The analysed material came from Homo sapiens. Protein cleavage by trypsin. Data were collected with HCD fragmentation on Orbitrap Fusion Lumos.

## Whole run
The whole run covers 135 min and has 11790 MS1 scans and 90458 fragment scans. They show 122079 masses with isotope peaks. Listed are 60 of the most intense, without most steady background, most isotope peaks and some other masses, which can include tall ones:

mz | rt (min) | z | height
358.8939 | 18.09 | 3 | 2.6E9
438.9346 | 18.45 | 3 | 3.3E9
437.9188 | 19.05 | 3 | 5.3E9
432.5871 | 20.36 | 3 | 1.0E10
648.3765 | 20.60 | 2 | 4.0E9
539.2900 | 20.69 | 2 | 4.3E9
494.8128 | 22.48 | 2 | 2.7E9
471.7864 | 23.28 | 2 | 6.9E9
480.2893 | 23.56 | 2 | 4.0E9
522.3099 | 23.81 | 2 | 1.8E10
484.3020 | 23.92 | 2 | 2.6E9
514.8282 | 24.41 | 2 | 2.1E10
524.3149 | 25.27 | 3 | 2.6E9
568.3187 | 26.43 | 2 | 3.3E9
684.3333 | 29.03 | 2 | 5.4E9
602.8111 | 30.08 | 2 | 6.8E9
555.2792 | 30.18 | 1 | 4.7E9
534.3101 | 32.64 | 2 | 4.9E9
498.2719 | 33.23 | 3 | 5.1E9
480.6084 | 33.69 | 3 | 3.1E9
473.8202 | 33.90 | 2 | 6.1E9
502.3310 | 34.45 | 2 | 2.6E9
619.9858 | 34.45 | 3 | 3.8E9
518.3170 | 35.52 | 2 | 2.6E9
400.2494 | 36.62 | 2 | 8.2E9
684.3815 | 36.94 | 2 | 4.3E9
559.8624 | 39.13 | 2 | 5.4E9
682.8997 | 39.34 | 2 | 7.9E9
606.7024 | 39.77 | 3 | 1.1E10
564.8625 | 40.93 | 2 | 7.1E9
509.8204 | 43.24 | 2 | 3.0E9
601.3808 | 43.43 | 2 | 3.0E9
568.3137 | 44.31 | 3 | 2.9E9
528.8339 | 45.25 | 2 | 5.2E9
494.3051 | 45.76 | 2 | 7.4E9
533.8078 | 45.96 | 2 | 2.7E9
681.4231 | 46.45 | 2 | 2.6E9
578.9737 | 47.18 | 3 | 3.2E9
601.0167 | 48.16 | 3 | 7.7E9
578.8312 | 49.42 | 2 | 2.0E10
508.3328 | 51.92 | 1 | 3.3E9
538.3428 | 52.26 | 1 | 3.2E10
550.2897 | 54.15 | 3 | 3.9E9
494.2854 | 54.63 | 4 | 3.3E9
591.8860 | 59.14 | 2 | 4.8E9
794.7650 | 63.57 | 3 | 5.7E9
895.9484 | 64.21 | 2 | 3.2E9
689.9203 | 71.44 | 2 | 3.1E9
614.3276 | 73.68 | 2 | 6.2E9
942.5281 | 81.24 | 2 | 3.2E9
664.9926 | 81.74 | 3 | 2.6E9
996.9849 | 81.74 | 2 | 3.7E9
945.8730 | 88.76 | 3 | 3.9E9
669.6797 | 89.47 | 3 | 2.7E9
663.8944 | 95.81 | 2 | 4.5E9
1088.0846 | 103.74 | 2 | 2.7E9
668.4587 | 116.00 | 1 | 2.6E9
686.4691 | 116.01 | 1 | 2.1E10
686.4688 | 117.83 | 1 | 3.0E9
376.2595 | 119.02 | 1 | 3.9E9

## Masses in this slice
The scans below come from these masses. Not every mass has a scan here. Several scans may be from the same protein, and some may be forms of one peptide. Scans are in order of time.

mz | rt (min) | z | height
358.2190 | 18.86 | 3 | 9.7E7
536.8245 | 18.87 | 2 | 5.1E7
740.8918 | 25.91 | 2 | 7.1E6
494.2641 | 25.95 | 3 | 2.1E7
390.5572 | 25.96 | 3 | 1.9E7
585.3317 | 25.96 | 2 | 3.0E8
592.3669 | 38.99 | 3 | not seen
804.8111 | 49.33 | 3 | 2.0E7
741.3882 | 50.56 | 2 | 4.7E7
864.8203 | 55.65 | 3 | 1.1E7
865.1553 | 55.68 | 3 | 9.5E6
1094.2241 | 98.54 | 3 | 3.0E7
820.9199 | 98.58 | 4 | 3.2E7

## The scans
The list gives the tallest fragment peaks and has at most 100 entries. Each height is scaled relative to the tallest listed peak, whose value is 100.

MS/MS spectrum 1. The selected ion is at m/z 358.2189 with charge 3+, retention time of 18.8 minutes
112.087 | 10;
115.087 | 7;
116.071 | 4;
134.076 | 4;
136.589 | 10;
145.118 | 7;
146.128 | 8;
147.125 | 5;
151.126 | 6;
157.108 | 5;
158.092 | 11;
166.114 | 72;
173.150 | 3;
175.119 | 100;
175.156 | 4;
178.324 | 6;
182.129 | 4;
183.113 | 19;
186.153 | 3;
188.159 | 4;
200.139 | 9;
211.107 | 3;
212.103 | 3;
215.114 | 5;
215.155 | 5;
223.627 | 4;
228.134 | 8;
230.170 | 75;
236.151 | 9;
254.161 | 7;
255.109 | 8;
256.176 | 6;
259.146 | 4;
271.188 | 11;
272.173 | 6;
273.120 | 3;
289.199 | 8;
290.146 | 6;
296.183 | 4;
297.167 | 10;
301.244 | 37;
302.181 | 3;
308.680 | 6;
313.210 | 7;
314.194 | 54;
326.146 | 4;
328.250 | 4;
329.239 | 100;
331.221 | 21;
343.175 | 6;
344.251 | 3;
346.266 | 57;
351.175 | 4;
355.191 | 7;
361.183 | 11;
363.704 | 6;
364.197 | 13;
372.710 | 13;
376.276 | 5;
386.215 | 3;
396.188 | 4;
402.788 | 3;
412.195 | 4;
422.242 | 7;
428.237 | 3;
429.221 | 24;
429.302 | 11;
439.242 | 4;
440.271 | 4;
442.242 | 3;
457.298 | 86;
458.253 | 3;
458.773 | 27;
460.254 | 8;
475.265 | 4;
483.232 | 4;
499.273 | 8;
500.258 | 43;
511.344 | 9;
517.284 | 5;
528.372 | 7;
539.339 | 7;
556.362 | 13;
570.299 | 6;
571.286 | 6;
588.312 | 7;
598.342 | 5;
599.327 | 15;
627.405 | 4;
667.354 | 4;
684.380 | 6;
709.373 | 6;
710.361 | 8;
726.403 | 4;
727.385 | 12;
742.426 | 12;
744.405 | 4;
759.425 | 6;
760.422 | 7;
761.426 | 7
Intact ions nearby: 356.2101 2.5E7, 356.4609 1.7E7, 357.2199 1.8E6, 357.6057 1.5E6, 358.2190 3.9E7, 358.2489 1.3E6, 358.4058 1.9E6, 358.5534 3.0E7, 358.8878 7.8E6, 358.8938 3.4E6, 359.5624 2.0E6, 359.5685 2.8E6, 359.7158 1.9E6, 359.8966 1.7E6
Marked peaks:
* 175.119 = y_1
* 331.221 = y_2
* 166.114 = y_2^2+
* 223.627 = y_3^2+
* 517.284 = y_4
* 259.146 = y_4^2+
* 308.680 = y_5^2+
* 744.405 = y_6
* 372.710 = y_6^2+
* 329.239 = b_1
* 457.298 = b_2
* 556.362 = b_3
* 627.405 = b_4
* 742.426 = b_5
* 157.108 = y_1-H2O
* 158.092 = y_1-NH3
* 313.210 = y_2-H2O
* 314.194 = y_2-NH3
* 428.237 = y_3-H2O
* 429.221 = y_3-NH3
* 215.114 = y_3-NH3^2+
* 499.273 = y_4-H2O
* 500.258 = y_4-NH3
* 598.342 = y_5-H2O
* 599.327 = y_5-NH3
* 726.403 = y_6-H2O
* 727.385 = y_6-NH3
* 363.704 = y_6-H2O^2+
* 364.197 = y_6-NH3^2+
* 440.271 = b_2-NH3
* 539.339 = b_3-NH3
* 301.244 = a_1
* 429.302 = a_2
* 528.372 = a_3
* 200.139 = int. QV-CO
* 228.134 = int. QV
* 343.175 = int. ADR
* 442.242 = int. VADR
* 112.087 = immonium R-NH3
* 230.170 = cleaved tag
ID: (tmt)-VQVADRR
Reliability: confident, 99%
Lower-ranked matches: none found

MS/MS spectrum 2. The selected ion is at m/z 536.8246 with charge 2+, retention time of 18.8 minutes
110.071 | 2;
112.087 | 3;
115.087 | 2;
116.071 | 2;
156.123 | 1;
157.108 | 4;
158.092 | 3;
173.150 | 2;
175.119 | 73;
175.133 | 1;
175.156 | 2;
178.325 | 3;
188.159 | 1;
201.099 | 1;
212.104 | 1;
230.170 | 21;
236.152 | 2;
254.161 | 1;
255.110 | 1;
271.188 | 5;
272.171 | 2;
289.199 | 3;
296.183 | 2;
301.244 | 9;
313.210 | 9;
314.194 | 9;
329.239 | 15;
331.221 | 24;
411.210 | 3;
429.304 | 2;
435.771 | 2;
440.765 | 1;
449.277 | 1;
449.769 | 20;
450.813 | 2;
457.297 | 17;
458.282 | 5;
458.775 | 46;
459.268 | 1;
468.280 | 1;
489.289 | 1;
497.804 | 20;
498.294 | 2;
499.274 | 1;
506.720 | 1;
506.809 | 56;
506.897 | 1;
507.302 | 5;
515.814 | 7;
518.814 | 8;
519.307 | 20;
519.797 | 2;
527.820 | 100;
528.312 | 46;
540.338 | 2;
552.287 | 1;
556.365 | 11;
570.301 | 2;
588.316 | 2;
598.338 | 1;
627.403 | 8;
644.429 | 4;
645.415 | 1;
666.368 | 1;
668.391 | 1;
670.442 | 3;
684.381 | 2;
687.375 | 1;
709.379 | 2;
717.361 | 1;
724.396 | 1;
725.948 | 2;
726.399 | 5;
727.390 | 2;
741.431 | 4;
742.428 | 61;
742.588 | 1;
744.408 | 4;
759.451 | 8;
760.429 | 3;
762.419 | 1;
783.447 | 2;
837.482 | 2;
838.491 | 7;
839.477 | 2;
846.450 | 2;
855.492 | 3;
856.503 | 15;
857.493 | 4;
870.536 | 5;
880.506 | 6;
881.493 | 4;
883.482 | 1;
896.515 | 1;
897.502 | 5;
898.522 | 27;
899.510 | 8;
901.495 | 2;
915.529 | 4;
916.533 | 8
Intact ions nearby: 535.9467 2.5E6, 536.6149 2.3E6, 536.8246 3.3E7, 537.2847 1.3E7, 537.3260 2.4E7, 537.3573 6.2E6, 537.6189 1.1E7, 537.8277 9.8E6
The same neutral mass as scan 1, at another charge and at about the same time. Recurring here: scan 1's b_1, b_2, b_3, b_4, b_5, y_1, y_2 and y_6.
Marked peaks:
* 175.119 = y_1
* 331.221 = y_2
* 744.408 = y_6
* 329.239 = b_1
* 457.297 = b_2
* 556.365 = b_3
* 627.403 = b_4
* 742.428 = b_5
* 449.769 = b_6^2+
* 157.108 = y_1-H2O
* 158.092 = y_1-NH3
* 313.210 = y_2-H2O
* 314.194 = y_2-NH3
* 499.274 = y_4-H2O
* 598.338 = y_5-H2O
* 726.399 = y_6-H2O
* 727.390 = y_6-NH3
* 440.765 = b_6-H2O^2+
* 301.244 = a_1
* 429.304 = a_2
* 527.820 = precursor-H2O^2+
* 528.312 = precursor-NH3^2+
* 112.087 = immonium R-NH3
* 230.170 = cleaved tag
ID: (tmt)-VQVADRR
Reliability: fairly confident, 95%
Lower-ranked matches: none found

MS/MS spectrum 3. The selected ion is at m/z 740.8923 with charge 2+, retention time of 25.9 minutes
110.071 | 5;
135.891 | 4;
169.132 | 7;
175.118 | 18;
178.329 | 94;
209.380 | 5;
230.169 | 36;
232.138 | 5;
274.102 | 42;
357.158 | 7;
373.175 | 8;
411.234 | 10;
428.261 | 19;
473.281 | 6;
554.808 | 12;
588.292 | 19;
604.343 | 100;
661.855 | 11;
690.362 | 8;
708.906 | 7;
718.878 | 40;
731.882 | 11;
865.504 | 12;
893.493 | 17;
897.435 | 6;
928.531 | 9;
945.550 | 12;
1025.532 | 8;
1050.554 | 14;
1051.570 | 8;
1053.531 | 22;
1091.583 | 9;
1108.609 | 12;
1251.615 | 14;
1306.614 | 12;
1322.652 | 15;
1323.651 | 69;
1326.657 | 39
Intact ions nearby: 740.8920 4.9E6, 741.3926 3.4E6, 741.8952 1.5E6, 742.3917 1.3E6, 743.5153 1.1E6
Marked peaks:
* 175.118 = y_1
* 232.138 = y_2
* 428.261 = y_4
* 588.292 = y_5
* 945.550 = y_6
* 473.281 = y_6^2+
* 1108.609 = y_7
* 554.808 = y_7^2+
* 604.343 = y_8^2+
* 661.855 = y_9^2+
* 690.362 = y_10^2+
* 274.102 = b_3
* 373.175 = b_4
* 893.493 = b_6
* 1053.531 = b_7
* 411.234 = y_4-NH3
* 928.531 = y_6-NH3
* 1091.583 = y_7-NH3
* 1025.532 = a_7
* 731.882 = precursor-H2O^2+
* 357.158 = int. C(cam)PV
* 230.169 = cleaved tag
ID: TGDVYK(tmt)C(cam)PVGR
Reliability: confident, 99%
Lower-ranked matches: none found

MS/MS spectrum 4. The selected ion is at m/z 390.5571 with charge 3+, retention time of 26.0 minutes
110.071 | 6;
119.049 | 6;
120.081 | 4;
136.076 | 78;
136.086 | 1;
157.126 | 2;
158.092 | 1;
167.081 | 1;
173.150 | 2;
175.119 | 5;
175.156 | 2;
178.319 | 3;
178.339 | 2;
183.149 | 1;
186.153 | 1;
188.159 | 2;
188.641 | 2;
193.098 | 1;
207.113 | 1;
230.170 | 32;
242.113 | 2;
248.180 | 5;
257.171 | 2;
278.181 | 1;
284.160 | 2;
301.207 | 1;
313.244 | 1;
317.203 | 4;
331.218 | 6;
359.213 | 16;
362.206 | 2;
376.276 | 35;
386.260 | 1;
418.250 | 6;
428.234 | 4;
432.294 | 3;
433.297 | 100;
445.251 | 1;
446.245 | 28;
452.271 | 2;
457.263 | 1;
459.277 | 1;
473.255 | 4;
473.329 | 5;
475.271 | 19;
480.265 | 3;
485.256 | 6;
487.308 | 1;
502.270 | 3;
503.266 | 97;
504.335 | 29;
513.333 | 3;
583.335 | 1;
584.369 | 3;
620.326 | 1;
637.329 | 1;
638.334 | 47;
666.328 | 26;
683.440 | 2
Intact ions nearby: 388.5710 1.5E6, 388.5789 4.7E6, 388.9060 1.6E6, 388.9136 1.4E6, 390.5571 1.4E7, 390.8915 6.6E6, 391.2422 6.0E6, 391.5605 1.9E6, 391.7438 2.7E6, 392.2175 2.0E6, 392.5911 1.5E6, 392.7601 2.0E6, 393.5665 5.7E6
Marked peaks:
* 376.276 = y_1
* 188.641 = y_1^2+
* 433.297 = y_2
* 504.335 = y_3
* 359.213 = b_1
* 446.245 = b_2
* 503.266 = b_3
* 666.328 = b_4
* 487.308 = y_3-NH3
* 428.234 = b_2-H2O
* 485.256 = b_3-H2O
* 331.218 = a_1
* 418.250 = a_2
* 475.271 = a_3
* 638.334 = a_4
* 136.076 = immonium Y
* 230.170 = cleaved tag
ID: (tmt)-ESGYAGK(tmt)
Reliability: confident, 99%
Lower-ranked matches: none found

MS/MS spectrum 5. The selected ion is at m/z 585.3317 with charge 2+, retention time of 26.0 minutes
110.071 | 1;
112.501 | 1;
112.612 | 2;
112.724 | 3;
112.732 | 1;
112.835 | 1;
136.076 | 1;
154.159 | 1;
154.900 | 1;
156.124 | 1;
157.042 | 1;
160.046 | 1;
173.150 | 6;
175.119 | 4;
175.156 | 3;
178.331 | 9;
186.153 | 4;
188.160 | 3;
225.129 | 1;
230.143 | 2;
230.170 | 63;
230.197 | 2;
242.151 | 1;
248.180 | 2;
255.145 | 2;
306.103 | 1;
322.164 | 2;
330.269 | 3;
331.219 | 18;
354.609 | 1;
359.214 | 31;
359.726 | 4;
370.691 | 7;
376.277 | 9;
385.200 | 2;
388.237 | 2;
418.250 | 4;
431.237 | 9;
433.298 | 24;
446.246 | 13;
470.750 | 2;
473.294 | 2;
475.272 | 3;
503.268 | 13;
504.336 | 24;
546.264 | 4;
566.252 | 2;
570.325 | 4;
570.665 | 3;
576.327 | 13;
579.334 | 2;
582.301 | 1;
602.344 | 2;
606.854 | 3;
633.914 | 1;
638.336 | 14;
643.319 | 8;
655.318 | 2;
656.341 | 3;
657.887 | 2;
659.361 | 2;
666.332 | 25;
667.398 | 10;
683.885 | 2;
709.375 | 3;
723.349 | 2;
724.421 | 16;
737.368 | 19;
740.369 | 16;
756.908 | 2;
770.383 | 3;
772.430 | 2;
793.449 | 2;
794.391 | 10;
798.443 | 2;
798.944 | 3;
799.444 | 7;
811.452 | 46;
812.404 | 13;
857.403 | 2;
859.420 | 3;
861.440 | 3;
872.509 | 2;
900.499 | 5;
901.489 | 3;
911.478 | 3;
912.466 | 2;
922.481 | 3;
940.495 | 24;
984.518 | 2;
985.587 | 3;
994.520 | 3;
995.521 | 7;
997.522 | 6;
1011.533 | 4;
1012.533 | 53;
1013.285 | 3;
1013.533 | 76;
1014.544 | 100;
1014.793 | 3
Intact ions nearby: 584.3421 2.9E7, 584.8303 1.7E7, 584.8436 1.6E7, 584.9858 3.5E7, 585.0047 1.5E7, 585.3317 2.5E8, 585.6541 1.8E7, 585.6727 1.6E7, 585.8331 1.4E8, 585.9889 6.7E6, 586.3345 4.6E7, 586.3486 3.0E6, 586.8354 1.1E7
The same neutral mass as scan 4, in a different charge state and at about the same time. The peaks in common include that scan's b_1, b_2, b_3, b_4, y_1, y_2 and y_3.
Marked peaks:
* 376.277 = y_1
* 433.298 = y_2
* 504.336 = y_3
* 667.398 = y_4
* 724.421 = y_5
* 811.452 = y_6
* 359.214 = b_1
* 446.246 = b_2
* 503.268 = b_3
* 666.332 = b_4
* 737.368 = b_5
* 794.391 = b_6
* 793.449 = y_6-H2O
* 331.219 = a_1
* 418.250 = a_2
* 475.272 = a_3
* 638.336 = a_4
* 709.375 = a_5
* 576.327 = precursor-H2O^2+
* 136.076 = immonium Y
* 230.170 = cleaved tag
ID: (tmt)-ESGYAGK(tmt)
Reliability: confident, 99%
Lower-ranked matches: none found

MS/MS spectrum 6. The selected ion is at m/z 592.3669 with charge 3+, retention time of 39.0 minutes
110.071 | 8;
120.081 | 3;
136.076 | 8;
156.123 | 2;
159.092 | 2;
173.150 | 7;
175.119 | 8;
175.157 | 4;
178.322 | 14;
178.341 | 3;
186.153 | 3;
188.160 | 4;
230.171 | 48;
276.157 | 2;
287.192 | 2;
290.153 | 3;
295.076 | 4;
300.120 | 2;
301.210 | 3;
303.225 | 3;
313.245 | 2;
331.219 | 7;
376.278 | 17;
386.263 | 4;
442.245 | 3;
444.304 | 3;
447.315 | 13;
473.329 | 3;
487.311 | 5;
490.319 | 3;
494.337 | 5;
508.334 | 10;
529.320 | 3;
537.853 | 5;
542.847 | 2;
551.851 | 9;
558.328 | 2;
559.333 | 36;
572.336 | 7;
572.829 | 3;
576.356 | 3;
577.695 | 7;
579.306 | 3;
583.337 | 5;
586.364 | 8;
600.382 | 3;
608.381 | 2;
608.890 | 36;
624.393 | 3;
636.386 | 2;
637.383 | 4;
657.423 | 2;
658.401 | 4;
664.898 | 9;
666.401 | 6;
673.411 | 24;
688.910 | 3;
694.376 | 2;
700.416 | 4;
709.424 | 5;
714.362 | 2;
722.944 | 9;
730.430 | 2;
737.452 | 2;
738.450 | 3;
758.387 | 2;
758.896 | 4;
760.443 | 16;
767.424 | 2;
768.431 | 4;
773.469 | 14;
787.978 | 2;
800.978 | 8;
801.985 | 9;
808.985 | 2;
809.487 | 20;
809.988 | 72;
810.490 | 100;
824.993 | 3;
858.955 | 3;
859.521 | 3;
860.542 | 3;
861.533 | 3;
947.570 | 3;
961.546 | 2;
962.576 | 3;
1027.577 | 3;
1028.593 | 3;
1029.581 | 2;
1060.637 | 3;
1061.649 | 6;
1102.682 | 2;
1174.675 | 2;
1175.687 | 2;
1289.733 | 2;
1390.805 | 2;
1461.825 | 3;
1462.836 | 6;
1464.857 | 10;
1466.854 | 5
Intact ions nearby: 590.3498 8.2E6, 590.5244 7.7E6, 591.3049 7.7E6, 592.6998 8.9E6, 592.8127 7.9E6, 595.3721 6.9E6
Marked peaks:
* 376.278 = y_1
* 447.315 = y_2
* 576.356 = y_3
* 673.411 = y_4
* 760.443 = y_5
* 608.890 = y_7^2+
* 666.401 = y_8^2+
* 722.944 = y_9^2+
* 331.219 = b_1
* 444.304 = b_2
* 559.333 = b_3
* 658.401 = b_4
* 508.334 = b_5^2+
* 1102.682 = b_6
* 551.851 = b_6^2+
* 600.382 = b_7^2+
* 664.898 = b_8^2+
* 700.416 = b_9^2+
* 542.847 = b_6-H2O^2+
* 303.225 = a_1
* 586.364 = precursor-H2O^3+
* 230.171 = cleaved tag
ID: (tmt)-TLDVK(tmt)SPEAK(tmt)
Reliability: confident, 99%
Lower-ranked matches: none found

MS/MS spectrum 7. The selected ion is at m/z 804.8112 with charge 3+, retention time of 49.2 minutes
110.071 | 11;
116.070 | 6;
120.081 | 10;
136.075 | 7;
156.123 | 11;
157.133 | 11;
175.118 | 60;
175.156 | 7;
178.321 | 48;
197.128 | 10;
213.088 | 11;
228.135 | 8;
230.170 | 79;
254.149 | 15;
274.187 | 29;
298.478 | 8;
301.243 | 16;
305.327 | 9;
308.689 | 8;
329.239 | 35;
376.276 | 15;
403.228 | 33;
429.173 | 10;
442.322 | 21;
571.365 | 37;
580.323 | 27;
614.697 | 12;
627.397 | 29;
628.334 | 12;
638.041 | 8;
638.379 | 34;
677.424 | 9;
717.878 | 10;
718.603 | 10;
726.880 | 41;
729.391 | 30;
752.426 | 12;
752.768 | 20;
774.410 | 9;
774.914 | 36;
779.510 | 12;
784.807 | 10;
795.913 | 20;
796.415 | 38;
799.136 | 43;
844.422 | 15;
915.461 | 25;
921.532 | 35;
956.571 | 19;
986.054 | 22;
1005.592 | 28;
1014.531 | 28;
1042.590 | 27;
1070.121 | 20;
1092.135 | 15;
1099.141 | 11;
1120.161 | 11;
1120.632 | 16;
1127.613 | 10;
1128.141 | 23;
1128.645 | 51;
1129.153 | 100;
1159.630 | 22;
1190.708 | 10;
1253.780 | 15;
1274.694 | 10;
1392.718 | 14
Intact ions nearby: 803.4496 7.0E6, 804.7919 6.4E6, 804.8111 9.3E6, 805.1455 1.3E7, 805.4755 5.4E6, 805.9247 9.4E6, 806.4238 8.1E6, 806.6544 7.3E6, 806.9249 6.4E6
Marked peaks:
* 175.118 = y_1
* 274.187 = y_2
* 403.228 = y_3
* 1159.630 = y_7
* 580.323 = y_7^2+
* 921.532 = y_11^2+
* 986.054 = y_12^2+
* 1042.590 = y_13^2+
* 329.239 = b_1
* 442.322 = b_2
* 571.365 = b_3
* 1253.780 = b_7
* 627.397 = b_7^2+
* 1005.592 = b_11^2+
* 1070.121 = b_12^2+
* 301.243 = a_1
* 799.136 = precursor-NH3^3+
* 110.071 = immonium H
* 120.081 = immonium F
* 230.170 = cleaved tag
ID: (tmt)-VIEPLK(tmt)DFHK(tmt)DEVR
Reliability: confident, 99%
Lower-ranked matches: none found

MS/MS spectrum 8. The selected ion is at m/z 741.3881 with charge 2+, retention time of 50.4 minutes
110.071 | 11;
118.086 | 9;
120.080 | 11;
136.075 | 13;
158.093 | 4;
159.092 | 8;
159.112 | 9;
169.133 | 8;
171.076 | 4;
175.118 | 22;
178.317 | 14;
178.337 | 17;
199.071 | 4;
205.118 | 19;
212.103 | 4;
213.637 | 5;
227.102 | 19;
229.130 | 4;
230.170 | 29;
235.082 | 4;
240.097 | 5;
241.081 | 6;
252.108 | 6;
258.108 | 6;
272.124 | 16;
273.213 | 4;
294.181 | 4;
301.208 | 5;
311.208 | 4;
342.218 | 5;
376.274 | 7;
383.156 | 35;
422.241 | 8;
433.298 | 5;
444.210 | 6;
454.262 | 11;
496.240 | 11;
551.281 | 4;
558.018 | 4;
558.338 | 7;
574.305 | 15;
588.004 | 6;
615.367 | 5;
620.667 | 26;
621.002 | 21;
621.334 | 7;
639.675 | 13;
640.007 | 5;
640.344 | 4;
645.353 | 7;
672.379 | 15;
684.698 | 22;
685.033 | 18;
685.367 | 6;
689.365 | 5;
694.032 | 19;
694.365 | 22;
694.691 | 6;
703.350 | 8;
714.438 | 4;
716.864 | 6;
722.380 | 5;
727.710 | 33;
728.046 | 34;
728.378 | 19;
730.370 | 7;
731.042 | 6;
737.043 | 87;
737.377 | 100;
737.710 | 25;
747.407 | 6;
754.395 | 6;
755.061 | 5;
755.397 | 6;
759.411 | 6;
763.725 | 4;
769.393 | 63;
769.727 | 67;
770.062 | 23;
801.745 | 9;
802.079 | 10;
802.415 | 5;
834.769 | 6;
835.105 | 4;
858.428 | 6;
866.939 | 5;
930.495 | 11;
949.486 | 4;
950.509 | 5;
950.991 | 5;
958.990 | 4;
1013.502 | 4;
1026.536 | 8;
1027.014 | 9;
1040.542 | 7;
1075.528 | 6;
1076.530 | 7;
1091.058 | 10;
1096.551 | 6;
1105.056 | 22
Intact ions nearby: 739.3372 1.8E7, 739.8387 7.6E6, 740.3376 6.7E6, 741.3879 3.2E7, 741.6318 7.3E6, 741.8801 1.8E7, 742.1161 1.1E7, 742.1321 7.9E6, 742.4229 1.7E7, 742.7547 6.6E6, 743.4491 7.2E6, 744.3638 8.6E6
Marked peaks: none
ID: none found

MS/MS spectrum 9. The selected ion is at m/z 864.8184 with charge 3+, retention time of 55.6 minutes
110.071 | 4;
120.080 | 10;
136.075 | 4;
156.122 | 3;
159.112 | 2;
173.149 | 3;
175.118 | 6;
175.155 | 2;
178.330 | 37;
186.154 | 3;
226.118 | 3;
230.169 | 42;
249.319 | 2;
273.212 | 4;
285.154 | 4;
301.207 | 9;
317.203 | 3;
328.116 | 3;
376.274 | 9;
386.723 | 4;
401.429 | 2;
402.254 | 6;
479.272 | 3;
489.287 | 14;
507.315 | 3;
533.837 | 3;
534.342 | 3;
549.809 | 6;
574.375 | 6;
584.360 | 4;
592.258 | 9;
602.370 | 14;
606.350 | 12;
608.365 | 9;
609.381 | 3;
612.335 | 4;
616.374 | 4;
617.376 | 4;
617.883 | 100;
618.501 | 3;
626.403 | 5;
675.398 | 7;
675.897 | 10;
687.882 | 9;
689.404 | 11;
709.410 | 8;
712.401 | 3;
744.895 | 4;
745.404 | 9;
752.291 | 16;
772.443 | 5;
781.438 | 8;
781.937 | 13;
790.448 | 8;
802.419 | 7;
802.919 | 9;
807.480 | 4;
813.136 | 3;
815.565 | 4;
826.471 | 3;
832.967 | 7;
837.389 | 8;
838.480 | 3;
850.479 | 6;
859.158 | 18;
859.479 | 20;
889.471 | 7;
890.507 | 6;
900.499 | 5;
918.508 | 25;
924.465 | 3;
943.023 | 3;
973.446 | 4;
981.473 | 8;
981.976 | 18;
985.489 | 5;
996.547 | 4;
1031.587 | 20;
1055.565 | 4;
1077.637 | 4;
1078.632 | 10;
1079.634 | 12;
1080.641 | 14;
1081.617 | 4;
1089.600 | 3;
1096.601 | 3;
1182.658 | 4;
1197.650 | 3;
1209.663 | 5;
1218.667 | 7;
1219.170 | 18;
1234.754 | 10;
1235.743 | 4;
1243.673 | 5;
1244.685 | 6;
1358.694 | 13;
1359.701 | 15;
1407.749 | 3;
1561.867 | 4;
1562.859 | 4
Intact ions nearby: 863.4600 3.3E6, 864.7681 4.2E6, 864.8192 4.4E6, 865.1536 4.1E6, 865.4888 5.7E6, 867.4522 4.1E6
Marked peaks:
* 376.274 = y_1
* 507.315 = y_2
* 608.365 = y_3
* 709.410 = y_4
* 533.837 = y_5^2+
* 1234.754 = y_7
* 617.883 = y_7^2+
* 675.398 = y_8^2+
* 1561.867 = y_10
* 781.438 = y_10^2+
* 301.207 = b_1
* 402.254 = b_2
* 489.287 = b_3
* 602.370 = b_4
* 689.404 = b_5
* 790.448 = b_6
* 918.508 = b_7
* 1031.587 = b_8
* 1243.673 = b_10
* 1358.694 = b_11
* 584.360 = b_4-H2O
* 772.443 = b_6-H2O
* 900.499 = b_7-H2O
* 273.212 = a_1
* 574.375 = a_4
* 890.507 = a_7
* 328.116 = int. PDD
* 230.169 = cleaved tag
* 534.342 = y_5^2+ M+1
* 675.897 = y_8^2+ M+1
* 781.937 = y_10^2+ M+1
* 1244.685 = b_10 M+1
* 1359.701 = b_11 M+1
* 1562.859 = y_10 M+1
ID: (tmt)-ATSISTQLPDDPAK(tmt)TTMK(tmt)
Reliability: confident, 99%
Lower-ranked matches: none found

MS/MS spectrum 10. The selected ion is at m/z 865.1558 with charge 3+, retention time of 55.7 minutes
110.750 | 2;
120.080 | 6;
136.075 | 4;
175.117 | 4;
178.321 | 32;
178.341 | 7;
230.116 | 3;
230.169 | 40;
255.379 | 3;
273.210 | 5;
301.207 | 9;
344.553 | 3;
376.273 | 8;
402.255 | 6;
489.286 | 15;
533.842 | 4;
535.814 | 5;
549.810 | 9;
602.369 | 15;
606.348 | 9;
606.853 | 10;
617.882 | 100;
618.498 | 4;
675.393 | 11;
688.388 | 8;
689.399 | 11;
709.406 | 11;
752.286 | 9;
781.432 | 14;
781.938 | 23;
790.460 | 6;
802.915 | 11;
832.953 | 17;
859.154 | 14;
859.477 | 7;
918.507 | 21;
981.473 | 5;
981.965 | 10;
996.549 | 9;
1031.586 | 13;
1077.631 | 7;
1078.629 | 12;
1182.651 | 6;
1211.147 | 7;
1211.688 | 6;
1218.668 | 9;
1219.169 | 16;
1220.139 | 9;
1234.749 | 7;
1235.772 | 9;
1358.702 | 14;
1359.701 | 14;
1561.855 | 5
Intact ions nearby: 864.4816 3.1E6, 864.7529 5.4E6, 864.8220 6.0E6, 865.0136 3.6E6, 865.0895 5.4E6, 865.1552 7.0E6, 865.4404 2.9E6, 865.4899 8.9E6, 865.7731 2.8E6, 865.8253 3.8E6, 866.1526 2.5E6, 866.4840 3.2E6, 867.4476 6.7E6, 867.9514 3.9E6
Marked peaks:
* 376.273 = y_1
* 709.406 = y_4
* 533.842 = y_5^2+
* 1234.749 = y_7
* 617.882 = y_7^2+
* 675.393 = y_8^2+
* 1561.855 = y_10
* 781.432 = y_10^2+
* 301.207 = b_1
* 402.255 = b_2
* 489.286 = b_3
* 602.369 = b_4
* 689.399 = b_5
* 790.460 = b_6
* 918.507 = b_7
* 1031.586 = b_8
* 1358.702 = b_11
* 273.210 = a_1
* 859.154 = precursor-NH3^3+
* 230.169 = cleaved tag
* 781.938 = y_10^2+ M+1
* 1359.701 = b_11 M+1
ID: (tmt)-ATSISTQLPDDPAK(tmt)TTMK(tmt) with an M+1 precursor
Reliability: confident, 99%
Lower-ranked matches: none found

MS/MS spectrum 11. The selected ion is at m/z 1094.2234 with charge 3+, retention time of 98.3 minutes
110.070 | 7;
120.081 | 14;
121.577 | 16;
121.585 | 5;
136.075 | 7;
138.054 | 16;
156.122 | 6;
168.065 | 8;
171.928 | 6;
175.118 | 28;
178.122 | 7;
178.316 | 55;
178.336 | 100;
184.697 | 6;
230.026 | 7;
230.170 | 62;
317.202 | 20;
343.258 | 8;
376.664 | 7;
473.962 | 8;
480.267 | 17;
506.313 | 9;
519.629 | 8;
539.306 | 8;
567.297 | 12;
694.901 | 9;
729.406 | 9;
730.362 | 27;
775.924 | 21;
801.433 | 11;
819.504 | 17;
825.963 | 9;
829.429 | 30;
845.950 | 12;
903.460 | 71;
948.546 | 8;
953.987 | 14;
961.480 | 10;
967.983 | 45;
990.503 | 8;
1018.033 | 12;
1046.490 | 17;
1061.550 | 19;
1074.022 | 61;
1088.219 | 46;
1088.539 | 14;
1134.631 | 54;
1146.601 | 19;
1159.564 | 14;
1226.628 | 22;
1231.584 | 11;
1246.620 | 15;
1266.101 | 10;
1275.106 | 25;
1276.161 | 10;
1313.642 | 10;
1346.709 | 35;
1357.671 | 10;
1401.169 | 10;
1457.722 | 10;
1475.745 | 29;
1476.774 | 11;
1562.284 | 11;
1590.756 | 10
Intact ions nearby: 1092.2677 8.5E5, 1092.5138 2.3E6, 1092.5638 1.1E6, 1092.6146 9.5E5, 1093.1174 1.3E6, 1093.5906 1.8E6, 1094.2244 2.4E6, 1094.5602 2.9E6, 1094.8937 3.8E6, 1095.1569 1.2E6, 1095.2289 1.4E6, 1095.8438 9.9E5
Marked peaks:
* 175.118 = y_1
* 506.313 = y_4
* 819.504 = y_7
* 948.546 = y_8
* 1134.631 = y_9
* 1346.709 = y_11
* 1475.745 = y_12
* 1590.756 = y_13
* 1018.033 = y_15^2+
* 1061.550 = y_16^2+
* 1146.601 = y_18^2+
* 1226.628 = y_19^2+
* 1276.161 = y_20^2+
* 1357.671 = y_21^2+
* 317.202 = b_1
* 480.267 = b_2
* 567.297 = b_3
* 730.362 = b_4
* 829.429 = b_5
* 1046.490 = b_7
* 1159.564 = b_8
* 1246.620 = b_9
* 845.950 = b_11^2+
* 903.460 = b_12^2+
* 967.983 = b_13^2+
* 1074.022 = b_15^2+
* 1231.584 = b_17^2+
* 1275.106 = b_18^2+
* 1457.722 = y_12-H2O
* 1266.101 = b_18-H2O^2+
* 539.306 = a_3
* 801.433 = a_5
* 1088.219 = precursor-H2O^3+
* 1088.539 = precursor-NH3^3+
* 120.081 = immonium F
* 136.075 = immonium Y
* 230.170 = cleaved tag
ID: (tmt)-SYSYVC(cam)GISSK(tmt)DEPDWESLIFLAR
Reliability: confident, 99%
Lower-ranked matches: none found

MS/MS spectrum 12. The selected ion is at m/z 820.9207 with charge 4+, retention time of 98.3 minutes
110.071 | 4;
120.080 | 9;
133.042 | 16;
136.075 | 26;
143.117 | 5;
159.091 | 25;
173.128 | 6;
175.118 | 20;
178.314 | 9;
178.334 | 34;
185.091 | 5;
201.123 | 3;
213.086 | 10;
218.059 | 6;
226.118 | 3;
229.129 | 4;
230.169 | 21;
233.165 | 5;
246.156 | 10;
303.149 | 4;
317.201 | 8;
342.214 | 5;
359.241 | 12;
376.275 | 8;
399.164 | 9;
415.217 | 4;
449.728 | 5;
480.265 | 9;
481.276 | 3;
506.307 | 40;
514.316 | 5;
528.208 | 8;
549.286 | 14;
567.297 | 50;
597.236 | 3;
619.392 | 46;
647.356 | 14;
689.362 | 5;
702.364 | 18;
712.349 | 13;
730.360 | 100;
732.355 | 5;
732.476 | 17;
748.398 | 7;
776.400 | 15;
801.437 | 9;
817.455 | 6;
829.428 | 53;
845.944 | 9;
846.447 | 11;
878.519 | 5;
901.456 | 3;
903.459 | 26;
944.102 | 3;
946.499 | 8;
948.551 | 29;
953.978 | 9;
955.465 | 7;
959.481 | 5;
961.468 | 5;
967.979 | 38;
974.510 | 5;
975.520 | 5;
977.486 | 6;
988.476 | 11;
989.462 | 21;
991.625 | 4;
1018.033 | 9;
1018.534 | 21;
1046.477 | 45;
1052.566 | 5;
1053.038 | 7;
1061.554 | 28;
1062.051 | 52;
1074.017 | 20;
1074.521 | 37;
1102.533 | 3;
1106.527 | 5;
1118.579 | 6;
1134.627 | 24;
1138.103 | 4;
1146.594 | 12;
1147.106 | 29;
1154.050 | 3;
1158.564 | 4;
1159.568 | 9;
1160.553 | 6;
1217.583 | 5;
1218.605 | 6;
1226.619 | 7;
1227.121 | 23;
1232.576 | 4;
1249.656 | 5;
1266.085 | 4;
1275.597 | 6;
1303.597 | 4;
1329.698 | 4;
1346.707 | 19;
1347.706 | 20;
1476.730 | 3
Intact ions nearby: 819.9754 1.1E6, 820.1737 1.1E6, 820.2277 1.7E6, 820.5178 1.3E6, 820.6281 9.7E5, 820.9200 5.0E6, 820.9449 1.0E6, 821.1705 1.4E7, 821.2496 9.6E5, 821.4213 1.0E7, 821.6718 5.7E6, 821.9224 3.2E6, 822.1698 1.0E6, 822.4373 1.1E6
Same neutral mass as scan 11, in a different charge state and at about the same time. The peaks in common include that scan's y_1, y_4, y_8, y_9, y_11, y_15^2+, y_16^2+ and y_19^2+.
Marked peaks:
* 175.118 = y_1
* 246.156 = y_2
* 359.241 = y_3
* 506.307 = y_4
* 619.392 = y_5
* 732.476 = y_6
* 948.551 = y_8
* 1134.627 = y_9
* 1249.656 = y_10
* 1346.707 = y_11
* 1018.033 = y_15^2+
* 1061.554 = y_16^2+
* 1226.619 = y_19^2+
* 317.201 = b_1
* 480.265 = b_2
* 567.297 = b_3
* 730.360 = b_4
* 829.428 = b_5
* 989.462 = b_6
* 1046.477 = b_7
* 1159.568 = b_8
* 845.944 = b_11^2+
* 903.459 = b_12^2+
* 967.979 = b_13^2+
* 1074.017 = b_15^2+
* 229.129 = y_2-NH3
* 342.214 = y_3-NH3
* 1053.038 = y_16-NH3^2+
* 549.286 = b_3-H2O
* 712.349 = b_4-H2O
* 1266.085 = b_18-H2O^2+
* 702.364 = a_4
* 801.437 = a_5
* 961.468 = a_6
* 173.128 = int. IS-CO
* 185.091 = int. PD-CO
* 201.123 = int. IS
* 213.086 = int. PD
* 218.059 = int. C(cam)G
* 399.164 = int. PDW
* 528.208 = int. EPDW
* 647.356 = int. SSK(tmt)D
* 689.362 = int. SK(tmt)DE
* 120.080 = immonium F
* 133.042 = immonium C(cam)
* 136.075 = immonium Y
* 159.091 = immonium W
* 230.169 = cleaved tag
* 846.447 = b_11^2+ M+1
* 1018.534 = y_15^2+ M+1
* 1062.051 = y_16^2+ M+1
* 1074.521 = b_15^2+ M+1
* 1347.706 = y_11 M+1
ID: (tmt)-SYSYVC(cam)GISSK(tmt)DEPDWESLIFLAR
Reliability: confident, 99%
Lower-ranked matches: none found

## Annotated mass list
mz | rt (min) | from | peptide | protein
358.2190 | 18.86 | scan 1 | (tmt)-VQVADRR | PGM3
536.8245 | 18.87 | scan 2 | (tmt)-VQVADRR | PGM3
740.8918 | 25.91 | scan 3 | TGDVYK(tmt)C(cam)PVGR | ITGA1
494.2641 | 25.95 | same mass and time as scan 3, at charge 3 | TGDVYK(tmt)C(cam)PVGR | ITGA1
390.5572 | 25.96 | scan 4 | (tmt)-ESGYAGK(tmt) | GMPS
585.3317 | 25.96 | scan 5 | (tmt)-ESGYAGK(tmt) | GMPS
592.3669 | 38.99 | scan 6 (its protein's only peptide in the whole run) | (tmt)-TLDVK(tmt)SPEAK(tmt) | NEFH (rests on one peptide)
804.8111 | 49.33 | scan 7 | (tmt)-VIEPLK(tmt)DFHK(tmt)DEVR | GMPS
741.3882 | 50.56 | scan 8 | unknown | -
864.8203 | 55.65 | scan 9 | (tmt)-ATSISTQLPDDPAK(tmt)TTMK(tmt) | DCTN4
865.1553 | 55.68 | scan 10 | (tmt)-ATSISTQLPDDPAK(tmt)TTMK(tmt) with an M+1 precursor | DCTN4
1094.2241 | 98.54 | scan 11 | (tmt)-SYSYVC(cam)GISSK(tmt)DEPDWESLIFLAR | GMPS
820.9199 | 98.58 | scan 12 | (tmt)-SYSYVC(cam)GISSK(tmt)DEPDWESLIFLAR | GMPS

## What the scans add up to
- Scans 4, 5, 7, 11 and 12: 3 peptides of GMP synthase [glutamine-hydrolyzing] (GMPS, P49915). These scans cover residues 407-420, 525-548 and 601-607 of its 693 residues.